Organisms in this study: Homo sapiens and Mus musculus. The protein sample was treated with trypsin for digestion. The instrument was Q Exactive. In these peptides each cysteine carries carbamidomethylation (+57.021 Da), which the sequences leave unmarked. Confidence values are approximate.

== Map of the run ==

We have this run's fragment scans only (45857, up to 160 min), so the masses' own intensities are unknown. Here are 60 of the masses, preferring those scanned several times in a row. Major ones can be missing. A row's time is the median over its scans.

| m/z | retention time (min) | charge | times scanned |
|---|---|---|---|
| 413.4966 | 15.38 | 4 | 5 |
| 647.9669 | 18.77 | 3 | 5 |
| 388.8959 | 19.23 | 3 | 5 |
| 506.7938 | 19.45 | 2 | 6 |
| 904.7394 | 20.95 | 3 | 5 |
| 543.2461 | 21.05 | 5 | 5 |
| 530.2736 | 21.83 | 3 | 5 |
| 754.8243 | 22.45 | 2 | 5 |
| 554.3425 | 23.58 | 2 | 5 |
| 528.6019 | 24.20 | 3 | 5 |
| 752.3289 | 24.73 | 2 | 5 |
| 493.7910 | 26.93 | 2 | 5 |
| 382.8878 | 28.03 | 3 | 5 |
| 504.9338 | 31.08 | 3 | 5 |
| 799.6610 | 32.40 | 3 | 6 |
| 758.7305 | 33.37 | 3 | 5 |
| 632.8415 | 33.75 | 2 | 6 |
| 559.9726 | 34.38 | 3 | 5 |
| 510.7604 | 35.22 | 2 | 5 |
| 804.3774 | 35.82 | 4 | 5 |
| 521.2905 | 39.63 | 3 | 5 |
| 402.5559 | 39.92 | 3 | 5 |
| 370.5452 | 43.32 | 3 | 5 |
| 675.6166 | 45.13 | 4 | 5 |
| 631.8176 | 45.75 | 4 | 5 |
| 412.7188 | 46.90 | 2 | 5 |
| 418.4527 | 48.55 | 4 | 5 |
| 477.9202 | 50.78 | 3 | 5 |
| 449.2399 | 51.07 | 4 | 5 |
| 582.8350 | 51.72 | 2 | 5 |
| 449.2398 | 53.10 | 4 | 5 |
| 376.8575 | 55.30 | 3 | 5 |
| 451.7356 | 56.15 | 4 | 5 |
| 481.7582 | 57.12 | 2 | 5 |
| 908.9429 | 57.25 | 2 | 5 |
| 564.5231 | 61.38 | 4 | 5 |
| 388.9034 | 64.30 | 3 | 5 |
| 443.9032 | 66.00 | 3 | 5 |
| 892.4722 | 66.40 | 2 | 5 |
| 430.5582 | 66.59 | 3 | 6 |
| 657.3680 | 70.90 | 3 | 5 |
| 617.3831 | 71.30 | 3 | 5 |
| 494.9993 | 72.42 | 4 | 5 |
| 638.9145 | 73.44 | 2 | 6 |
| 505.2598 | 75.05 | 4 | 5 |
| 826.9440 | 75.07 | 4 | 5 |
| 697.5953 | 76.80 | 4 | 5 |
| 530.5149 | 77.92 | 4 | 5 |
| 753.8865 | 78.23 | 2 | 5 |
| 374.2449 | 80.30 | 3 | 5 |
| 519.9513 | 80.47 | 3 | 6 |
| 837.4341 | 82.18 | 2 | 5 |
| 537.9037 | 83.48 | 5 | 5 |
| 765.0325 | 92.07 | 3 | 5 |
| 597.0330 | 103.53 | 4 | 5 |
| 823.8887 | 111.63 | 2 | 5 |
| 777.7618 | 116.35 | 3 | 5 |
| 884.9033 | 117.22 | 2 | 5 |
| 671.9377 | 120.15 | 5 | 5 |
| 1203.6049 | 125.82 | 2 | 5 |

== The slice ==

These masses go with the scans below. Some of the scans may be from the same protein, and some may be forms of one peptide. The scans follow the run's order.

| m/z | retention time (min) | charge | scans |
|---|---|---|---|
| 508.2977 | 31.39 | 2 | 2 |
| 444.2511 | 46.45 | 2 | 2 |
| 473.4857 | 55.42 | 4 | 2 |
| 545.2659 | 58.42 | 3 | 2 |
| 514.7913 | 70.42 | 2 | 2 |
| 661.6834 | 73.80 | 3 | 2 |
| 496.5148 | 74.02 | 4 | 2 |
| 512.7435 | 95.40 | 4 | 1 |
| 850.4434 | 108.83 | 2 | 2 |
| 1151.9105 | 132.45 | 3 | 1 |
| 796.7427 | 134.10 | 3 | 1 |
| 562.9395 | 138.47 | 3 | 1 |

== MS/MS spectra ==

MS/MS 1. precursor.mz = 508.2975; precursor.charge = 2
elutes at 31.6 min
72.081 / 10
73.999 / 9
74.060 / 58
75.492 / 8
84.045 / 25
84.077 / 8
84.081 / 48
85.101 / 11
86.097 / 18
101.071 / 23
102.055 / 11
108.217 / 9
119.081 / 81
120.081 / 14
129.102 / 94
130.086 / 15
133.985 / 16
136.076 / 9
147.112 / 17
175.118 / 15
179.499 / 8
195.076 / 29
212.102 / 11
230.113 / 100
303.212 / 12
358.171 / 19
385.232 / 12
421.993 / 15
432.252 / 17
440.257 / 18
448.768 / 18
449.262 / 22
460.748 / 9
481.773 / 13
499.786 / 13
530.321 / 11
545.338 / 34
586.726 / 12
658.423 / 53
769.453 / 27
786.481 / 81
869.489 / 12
Peak labels: y1 +K 147.112, y2 +R 303.212, y3 +E 432.252, y4 +L 545.338, y5 +L 658.423, y6 +Q 786.481, b2 +TQ 230.113, b3 +Q 358.171, b7 869.489, y1-H2O 129.102, y1-NH3 130.086, y6-NH3 769.453, y6-NH3++ 385.232, y7-H2O++ 448.768, y7-NH3++ 449.262, b2-H2O 212.102, a1 74.060, parent-NH3++ 499.786, immonium E-H2O 84.045, immonium K-NH3 84.081, immonium L/I 86.097, immonium Q 101.071, immonium E 102.055
Best match: TQQLLERK (confident)

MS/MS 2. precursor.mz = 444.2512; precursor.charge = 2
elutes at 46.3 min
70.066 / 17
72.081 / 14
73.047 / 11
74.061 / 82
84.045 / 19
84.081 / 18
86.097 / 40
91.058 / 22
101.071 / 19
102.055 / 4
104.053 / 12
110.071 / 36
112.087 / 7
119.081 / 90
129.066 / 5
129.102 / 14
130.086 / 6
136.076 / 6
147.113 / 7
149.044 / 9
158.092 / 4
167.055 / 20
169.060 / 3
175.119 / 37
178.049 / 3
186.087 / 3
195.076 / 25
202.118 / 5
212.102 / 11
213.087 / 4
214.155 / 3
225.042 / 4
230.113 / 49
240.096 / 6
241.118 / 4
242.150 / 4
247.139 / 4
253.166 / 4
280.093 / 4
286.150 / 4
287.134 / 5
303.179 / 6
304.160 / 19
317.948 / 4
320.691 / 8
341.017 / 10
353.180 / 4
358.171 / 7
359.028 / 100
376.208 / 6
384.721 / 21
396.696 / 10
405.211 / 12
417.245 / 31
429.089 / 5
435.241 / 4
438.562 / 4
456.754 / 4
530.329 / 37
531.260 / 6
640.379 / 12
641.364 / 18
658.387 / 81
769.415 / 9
Against scan 1, this peptide measures about 128.09 Da lighter. Shared peaks include that scan's b2 and b3. Moved by the same mass: that scan's y2 to 175.119 (y1 here), y3 to 304.160 (y2 here), y4 to 417.245 (y3 here), y5 to 530.329 (y4 here), y6 to 658.387 (y5 here).
Peak labels: y1 +R 175.119, y2 +E 304.160, y3 +L 417.245, y4 +L 530.329, y5 +Q 658.387, b2 +TQ 230.113, b3 +Q 358.171, y1-NH3 158.092, y2-H2O 286.150, y2-NH3 287.134, y5-H2O 640.379, y5-NH3 641.364, y5-H2O++ 320.691, y6-NH3 769.415, y6-H2O++ 384.721, b2-H2O 212.102, b2-NH3 213.087, a1 74.061, a2 202.118, parent-H2O++ 435.241, QL-CO internal 214.155, QL internal 242.150, immonium E-H2O 84.045, immonium L/I 86.097, immonium Q 101.071, immonium E 102.055, immonium R-NH3 112.087
Best match: TQQLLER (confident)

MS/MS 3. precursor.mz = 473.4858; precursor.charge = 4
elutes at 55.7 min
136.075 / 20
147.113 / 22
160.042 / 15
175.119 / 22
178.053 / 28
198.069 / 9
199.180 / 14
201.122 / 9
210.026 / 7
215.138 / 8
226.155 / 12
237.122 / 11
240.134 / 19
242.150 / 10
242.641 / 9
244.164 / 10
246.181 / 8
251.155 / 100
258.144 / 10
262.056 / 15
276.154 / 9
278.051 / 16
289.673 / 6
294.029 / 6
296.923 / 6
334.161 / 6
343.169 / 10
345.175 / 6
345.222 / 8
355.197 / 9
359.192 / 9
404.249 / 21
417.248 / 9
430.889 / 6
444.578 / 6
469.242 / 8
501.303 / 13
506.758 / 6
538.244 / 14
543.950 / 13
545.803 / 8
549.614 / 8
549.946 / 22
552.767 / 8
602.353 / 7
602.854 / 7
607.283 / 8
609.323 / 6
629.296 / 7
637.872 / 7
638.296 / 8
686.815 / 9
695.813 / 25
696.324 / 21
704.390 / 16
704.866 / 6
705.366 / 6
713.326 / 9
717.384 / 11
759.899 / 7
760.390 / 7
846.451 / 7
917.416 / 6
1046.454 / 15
Peak labels: y1 +K 147.113, y2 +E 276.154, y3 +K 404.249, y4 +P 501.303, y4++ 251.155, y6 +TD 717.384, y6++ 359.192, b5 713.326, b7 +FG 917.416, b8 +E 1046.454, b10++ +KT 638.296, b11++ +D 695.813, y2-H2O 258.144, y4-H2O++ 242.150, y4-NH3++ 242.641, b10-H2O++ 629.296, b11-H2O++ 686.815, a2 237.122, PK internal 226.155, KTD internal 345.175, PKE internal 355.197, immonium Y 136.075
Best match: TYREYFGEKTDPKEK (confident)

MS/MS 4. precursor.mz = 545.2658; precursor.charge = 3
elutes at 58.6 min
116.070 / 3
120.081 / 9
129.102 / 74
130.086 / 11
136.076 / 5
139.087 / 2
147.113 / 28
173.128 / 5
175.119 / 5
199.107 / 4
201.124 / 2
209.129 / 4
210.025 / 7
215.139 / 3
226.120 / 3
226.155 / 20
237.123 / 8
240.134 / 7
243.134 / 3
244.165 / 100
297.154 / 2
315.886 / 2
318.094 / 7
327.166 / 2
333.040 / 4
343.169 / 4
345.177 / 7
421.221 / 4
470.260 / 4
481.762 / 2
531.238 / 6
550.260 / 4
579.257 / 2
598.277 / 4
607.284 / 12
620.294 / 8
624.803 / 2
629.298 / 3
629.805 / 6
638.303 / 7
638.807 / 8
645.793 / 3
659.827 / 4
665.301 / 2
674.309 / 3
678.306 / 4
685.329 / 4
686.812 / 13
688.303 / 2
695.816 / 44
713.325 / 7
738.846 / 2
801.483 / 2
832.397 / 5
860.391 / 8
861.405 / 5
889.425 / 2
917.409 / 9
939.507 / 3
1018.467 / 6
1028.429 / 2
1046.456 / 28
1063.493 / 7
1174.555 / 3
Against scan 3, this peptide measures about 257.14 Da lighter. The peaks in common include that scan's b5, b7, b8, b10++, b11++ and y1. Shifted by that mass: that scan's y4 to 244.165 (y2 here).
Peak labels: y1 +K 147.113, y2 +P 244.165, y10++ 607.284, b3 +TYR 421.221, b4 +E 550.260, b5 +Y 713.325, b6 +F 860.391, b7 +G 917.409, b8 +E 1046.456, b9 +K 1174.555, b10++ +T 638.303, b11++ +D 695.816, y1-H2O 129.102, y1-NH3 130.086, y2-H2O 226.155, b10-H2O++ 629.298, b11-H2O++ 686.812, a2 237.123, a5 685.329, a6 832.397, a7 889.425, a8 1018.467, KTD-H2O internal 327.166, KTD internal 345.177, immonium F 120.081, immonium Y 136.076, b10++ iso1 638.807
Best match: TYREYFGEKTDPK (confident)

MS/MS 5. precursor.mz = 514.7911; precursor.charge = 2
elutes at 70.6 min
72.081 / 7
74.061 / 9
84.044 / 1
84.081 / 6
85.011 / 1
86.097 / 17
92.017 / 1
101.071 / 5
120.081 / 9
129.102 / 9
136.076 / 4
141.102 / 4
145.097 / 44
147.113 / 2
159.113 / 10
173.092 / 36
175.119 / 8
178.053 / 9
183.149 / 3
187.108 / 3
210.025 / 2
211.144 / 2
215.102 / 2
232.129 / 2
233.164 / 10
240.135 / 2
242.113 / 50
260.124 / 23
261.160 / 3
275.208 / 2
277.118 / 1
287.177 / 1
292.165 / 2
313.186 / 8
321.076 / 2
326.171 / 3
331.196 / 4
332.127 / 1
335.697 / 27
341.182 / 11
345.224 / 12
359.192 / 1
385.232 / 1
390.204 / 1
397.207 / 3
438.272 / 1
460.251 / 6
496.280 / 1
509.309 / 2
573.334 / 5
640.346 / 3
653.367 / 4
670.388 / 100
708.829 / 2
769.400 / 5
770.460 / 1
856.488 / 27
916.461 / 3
Peak labels: y1 +R 175.119, y3 +AV 345.224, y4 +D 460.251, y5 +L 573.334, y6 +P 670.388, y6++ 335.697, y7++ +V 385.232, y8 +S 856.488, b2 +TA 173.092, b3 +S 260.124, b4 +V 359.192, y6-NH3 653.367, b3-H2O 242.113, b4-H2O 341.182, a1 74.061, a2 145.097, a3 232.129, a4 331.196, SV-CO internal 159.113, PL-CO internal 183.149, SV internal 187.108, PL internal 211.144, PLD internal 326.171, PLDA internal 397.207, immonium V 72.081, immonium L/I 86.097
Best match: TASVPLDAVR (confident)

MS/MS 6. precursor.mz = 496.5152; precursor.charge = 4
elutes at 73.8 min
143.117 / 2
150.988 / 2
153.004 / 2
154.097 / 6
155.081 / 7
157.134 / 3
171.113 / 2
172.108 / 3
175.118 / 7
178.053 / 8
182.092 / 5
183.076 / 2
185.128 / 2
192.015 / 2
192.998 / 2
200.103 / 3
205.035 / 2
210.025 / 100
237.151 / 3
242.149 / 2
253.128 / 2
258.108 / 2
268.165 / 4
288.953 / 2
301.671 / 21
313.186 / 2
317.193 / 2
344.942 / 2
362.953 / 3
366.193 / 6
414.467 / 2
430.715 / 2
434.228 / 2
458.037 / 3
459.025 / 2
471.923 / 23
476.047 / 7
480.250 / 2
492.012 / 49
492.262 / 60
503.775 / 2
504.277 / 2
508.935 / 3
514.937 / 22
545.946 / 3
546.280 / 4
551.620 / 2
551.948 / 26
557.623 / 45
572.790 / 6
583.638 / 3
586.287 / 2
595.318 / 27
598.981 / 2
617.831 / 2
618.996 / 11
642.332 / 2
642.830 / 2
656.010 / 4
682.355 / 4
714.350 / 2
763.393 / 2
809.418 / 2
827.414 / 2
Peak labels: y1 +R 175.118, y3 +AA 317.193, y4++ +R 237.151, y5++ +E 301.671, y6++ +E 366.193, y7++ +E 430.715, y8++ +V 480.250, y10++ +AN 572.790, y11+++ +R 434.228, y12+++ +L 471.923, y13+++ +E 514.937, y14+++ +Q 557.623, y15+++ +I 595.318, y16+++ +A 618.996, b2 +QA 200.103, b3 +I 313.186, y6-NH3 714.350, y11-NH3++ 642.332, y13-NH3++ 763.393, y14-NH3++ 827.414, b2-H2O 182.092, b2-NH3 183.076, b9-H2O++ 503.775, b11-H2O++ 617.831, b12-H2O++ 682.355, a2 172.108, parent-H2O++++ 492.012, parent-NH3++++ 492.262, AI-CO internal 157.134, AI internal 185.128, IQ internal 242.149, QE internal 258.108, b9-H2O++ iso1 504.277, y11-NH3++ iso1 642.830
Best match: QAIQELRANVEEERAAR (confident)

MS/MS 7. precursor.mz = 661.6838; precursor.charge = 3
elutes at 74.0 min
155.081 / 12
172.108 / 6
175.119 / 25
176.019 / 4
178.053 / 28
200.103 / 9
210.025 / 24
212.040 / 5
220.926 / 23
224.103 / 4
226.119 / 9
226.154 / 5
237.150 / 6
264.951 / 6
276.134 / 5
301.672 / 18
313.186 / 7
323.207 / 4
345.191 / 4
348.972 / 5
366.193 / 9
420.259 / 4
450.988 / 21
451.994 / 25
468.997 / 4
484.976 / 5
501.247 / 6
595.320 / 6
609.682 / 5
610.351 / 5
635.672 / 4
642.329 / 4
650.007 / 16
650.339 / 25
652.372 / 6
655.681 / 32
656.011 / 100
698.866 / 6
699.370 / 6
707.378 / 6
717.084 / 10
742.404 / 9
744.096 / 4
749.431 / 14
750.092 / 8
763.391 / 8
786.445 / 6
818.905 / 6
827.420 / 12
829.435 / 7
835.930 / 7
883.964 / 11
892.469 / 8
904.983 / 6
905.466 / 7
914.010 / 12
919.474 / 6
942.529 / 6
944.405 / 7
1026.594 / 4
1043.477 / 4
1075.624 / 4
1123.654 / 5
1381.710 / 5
The same neutral mass as scan 6, at another charge and at about the same time. Recurring here: scan 6's b2, b3, y1, y4++, y5++, y6++ and y15+++.
Peak labels: y1 +R 175.119, y4++ +RAA 237.150, y5++ +E 301.672, y6++ +E 366.193, y12++ 707.378, y14++ +QE 835.930, y15++ +I 892.469, y15+++ 595.320, b2 +QA 200.103, b3 +I 313.186, b12 1381.710, y11-NH3++ 642.329, y12-NH3++ 698.866, y13-NH3++ 763.391, y14-NH3++ 827.420, y15-NH3++ 883.964, y16-NH3++ 919.474, a2 172.108, parent-H2O+++ 655.681, parent-NH3+++ 656.011, y12-NH3++ iso1 699.370
Best match: QAIQELRANVEEERAAR (probable)

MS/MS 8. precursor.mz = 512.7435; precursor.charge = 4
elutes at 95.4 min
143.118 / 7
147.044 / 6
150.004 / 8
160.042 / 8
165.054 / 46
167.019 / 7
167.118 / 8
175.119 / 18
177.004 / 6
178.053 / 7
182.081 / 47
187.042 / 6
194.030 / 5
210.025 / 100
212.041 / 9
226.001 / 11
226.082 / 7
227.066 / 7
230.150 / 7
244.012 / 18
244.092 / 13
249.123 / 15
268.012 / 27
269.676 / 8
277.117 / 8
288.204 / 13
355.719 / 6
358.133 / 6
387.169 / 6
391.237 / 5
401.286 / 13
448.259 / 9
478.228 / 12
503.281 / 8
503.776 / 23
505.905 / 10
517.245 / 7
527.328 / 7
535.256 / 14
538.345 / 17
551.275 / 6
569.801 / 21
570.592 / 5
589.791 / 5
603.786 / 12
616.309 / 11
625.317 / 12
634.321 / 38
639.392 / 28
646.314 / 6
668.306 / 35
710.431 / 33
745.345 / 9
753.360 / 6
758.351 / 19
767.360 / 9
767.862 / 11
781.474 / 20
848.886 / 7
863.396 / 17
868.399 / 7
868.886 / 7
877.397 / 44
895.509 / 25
Peak labels: y1 +Y 182.081, b8++ 535.256, b9++ +H 603.786, b10++ +E 668.306, b11+++ +P 478.228, b12++ +T 767.360, b13++ +Y 848.886, b14++ +G 877.397, b12-H2O++ 758.351, b14-H2O++ 868.399, b14-NH3++ 868.886, b12++ iso1 767.862
Best match: YLDRYRDSHEPTYGIY (confident)
Another precursor seems to contribute: TKMSSVFEDQNAATHLIR, 4+, precursor 512.76. Ions: y1 175.119, b2 230.150, y2 288.204, y3 401.286, y4 538.345, b6 634.321, y5 639.392, y6 710.431, y8 895.509

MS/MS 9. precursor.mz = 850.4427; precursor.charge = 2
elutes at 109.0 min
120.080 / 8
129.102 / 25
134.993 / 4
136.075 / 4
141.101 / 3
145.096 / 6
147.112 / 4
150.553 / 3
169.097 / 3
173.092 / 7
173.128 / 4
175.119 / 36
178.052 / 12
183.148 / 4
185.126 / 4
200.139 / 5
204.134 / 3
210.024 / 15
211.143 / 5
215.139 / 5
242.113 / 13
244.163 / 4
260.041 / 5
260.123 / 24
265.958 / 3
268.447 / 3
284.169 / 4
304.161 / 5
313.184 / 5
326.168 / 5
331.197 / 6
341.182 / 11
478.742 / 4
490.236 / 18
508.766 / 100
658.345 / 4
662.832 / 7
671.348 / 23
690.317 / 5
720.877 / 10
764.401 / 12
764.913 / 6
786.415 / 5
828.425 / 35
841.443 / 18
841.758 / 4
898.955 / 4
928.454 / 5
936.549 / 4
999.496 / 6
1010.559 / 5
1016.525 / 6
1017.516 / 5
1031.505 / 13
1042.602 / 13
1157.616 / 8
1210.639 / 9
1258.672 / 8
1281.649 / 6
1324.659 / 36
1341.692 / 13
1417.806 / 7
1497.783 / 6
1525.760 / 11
Compared with scan 5, the neutral mass is about 671.30 Da heavier. The peaks in common include scan 5's b2, b3 and y1. Moved by the same mass, divided by the ion's charge: that scan's y3 to 1016.525 (y8 here), y6 to 1341.692 (y11 here), y6++ to 671.348 (y11++ here), y7++ to 720.877 (y12++ here).
Peak labels: y1 +R 175.119, y2 +E 304.161, y3 +W 490.236, y5 +AE 690.317, y8 +AVR 1016.525, y8++ 508.766, y11 +PLD 1341.692, y11++ 671.348, y12++ +V 720.877, y13++ +S 764.401, b2 +TA 173.092, b3 +S 260.123, b10 1010.559, b12 +AE 1210.639, b14 +WE 1525.760, y7-NH3 928.454, y8-NH3 999.496, y11-NH3 1324.659, y11-NH3++ 662.832, b3-H2O 242.113, b4-H2O 341.182, a2 145.096, PL-CO internal 183.148, PL internal 211.143, PLD internal 326.168
Best match: TASVPLDAVRAEWER (confident)

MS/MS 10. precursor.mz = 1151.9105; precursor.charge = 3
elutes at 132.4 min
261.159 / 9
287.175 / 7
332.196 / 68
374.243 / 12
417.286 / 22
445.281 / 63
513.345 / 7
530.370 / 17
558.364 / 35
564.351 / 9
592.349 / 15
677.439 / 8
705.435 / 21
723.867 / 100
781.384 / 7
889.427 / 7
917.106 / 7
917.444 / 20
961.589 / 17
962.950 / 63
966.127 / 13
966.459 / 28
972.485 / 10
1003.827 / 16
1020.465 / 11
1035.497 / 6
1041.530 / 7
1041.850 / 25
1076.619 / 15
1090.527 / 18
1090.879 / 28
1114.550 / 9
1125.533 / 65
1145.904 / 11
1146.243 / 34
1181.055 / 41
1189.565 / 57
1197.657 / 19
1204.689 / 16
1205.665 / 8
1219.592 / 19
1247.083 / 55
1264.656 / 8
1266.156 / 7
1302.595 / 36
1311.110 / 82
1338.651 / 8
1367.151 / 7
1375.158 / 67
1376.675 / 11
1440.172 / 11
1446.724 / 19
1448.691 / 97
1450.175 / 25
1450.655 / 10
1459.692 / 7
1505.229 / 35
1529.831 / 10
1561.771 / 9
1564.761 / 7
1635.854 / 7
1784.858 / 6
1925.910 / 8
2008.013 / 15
Peak labels: y8 1035.497, y10 +PS 1219.592, y12 +AR 1446.724, y12++ 723.867, y13 +D 1561.771, y13++ 781.384, y15++ +SE 889.427, y16++ +F 962.950, y17++ +D 1020.465, y19++ +PI 1125.533, y20++ +Q 1189.565, y21++ +D 1247.083, y22++ +Q 1311.110, y23++ +K 1375.158, y24++ +F 1448.691, y25++ +L 1505.229, b3 +LAF 332.196, b4 +L 445.281, b5 +L 558.364, b6 +F 705.435, b8 +KQ 961.589, b9 +D 1076.619, b10 +Q 1204.689, b13 +PID 1529.831, b17 2008.013, b23++ 1338.651, y20-NH3++ 1181.055, y22-NH3++ 1302.595, y24-NH3++ 1440.172, a4 417.286, a5 530.370, a6 677.439, parent-H2O+++ 1145.904, parent-NH3+++ 1146.243, FL internal 261.159, FLL internal 374.243
Best match: LAFLLFKQDQPIDFSEDARPSPCYQLAQR (confident)

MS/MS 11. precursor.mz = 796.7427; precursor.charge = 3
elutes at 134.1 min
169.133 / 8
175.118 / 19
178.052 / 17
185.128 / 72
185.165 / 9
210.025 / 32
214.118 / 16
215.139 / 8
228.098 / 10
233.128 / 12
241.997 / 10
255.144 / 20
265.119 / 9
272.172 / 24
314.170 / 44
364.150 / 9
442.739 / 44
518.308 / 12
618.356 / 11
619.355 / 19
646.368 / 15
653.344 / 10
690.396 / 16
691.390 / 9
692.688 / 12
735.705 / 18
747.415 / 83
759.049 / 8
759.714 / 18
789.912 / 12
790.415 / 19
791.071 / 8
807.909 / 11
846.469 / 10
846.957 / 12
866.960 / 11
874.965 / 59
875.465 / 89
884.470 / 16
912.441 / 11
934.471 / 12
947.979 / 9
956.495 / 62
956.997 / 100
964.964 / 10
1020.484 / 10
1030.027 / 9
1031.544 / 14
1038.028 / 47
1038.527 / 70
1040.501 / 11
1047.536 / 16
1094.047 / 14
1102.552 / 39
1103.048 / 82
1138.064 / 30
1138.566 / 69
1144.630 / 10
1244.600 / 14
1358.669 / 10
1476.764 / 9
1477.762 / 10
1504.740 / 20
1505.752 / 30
Peak labels: y1 +R 175.118, y2 +P 272.172, y4 +FV 518.308, y5 +T 619.355, y6 +A 690.396, y7 +G 747.415, y8 +H 884.470, y8++ 442.739, y9 +F 1031.544, y10 +L 1144.630, y13++ +YRD 789.912, y15++ +GL 874.965, y16++ +Y 956.495, y17++ +Y 1038.028, y18++ +E 1102.552, y19++ +A 1138.064, y19+++ 759.049, b2 +LA 185.128, b3 +E 314.170, b10 1244.600, b12 +LF 1504.740, y2-NH3 255.144, y16-NH3++ 947.979, y18-NH3++ 1094.047, parent-NH3+++ 791.071, AEY internal 364.150, y13++ iso1 790.415, y15++ iso1 875.465, y16++ iso1 956.997, y17++ iso1 1038.527, y18++ iso1 1103.048, y19++ iso1 1138.566, b12 iso1 1505.752
Best match: LAEYYGLYRDLFHGATFVPR (confident)

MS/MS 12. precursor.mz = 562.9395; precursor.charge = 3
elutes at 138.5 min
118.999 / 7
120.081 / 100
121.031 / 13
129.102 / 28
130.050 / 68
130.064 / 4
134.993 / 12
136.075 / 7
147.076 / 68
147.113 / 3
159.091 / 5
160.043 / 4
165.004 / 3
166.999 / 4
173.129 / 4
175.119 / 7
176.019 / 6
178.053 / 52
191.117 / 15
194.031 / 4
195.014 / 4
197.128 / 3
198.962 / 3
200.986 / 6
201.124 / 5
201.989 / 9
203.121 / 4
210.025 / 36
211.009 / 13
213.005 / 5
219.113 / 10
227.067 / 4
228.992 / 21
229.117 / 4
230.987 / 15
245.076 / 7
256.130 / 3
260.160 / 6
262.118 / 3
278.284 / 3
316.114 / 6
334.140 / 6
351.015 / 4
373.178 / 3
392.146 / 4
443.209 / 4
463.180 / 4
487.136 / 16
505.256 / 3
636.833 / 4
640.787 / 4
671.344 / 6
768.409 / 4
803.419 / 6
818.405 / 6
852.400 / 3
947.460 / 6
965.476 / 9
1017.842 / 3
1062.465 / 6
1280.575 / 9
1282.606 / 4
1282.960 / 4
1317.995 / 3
Peak labels: y1 +Q 147.076, y2 +L 260.160, b2 +FA 219.113, b3 +D 334.140, b4 +E 463.180, b7 +FNK 852.400, b8 +L 965.476, b11 +AED 1280.575, b11++ 640.787, y1-NH3 130.050, y7-NH3 818.405, b8-H2O 947.460, a2 191.117, DE-H2O internal 227.067, DE internal 245.076, FN internal 262.118, ADE internal 316.114, DEF internal 392.146, immonium F 120.081
Best match: FADEFNKLAEDFLQ (confident)

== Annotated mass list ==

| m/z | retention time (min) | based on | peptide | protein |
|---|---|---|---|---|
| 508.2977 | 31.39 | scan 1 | TQQLLERK | MRPL38 |
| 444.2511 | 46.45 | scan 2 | TQQLLER | MRPL38 |
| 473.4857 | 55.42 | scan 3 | TYREYFGEKTDPKEK | MRPL38 |
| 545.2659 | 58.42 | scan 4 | TYREYFGEKTDPK | MRPL38 |
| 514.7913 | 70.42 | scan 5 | TASVPLDAVR | MRPL38 |
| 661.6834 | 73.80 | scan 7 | QAIQELRANVEEERAAR | MRPL38 |
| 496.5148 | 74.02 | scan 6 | QAIQELRANVEEERAAR | MRPL38 |
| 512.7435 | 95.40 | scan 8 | YLDRYRDSHEPTYGIY | MRPL38 |
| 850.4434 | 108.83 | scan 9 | TASVPLDAVRAEWER | MRPL38 |
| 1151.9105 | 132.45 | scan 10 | LAFLLFKQDQPIDFSEDARPSPCYQLAQR | MRPL38 |
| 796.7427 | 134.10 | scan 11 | LAEYYGLYRDLFHGATFVPR | MRPL38 |
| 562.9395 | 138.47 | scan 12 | FADEFNKLAEDFLQ | BPHL |

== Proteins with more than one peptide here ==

- Scans 1, 2, 3, 4, 5, 6, 7, 8, 9, 10 and 11: 10 peptides of Large ribosomal subunit protein mL38 (MRPL38, Q96DV4). These scans cover residues 73-87, 100-124, 127-141, 151-170, 268-296 and 365-380 of its 380 residues.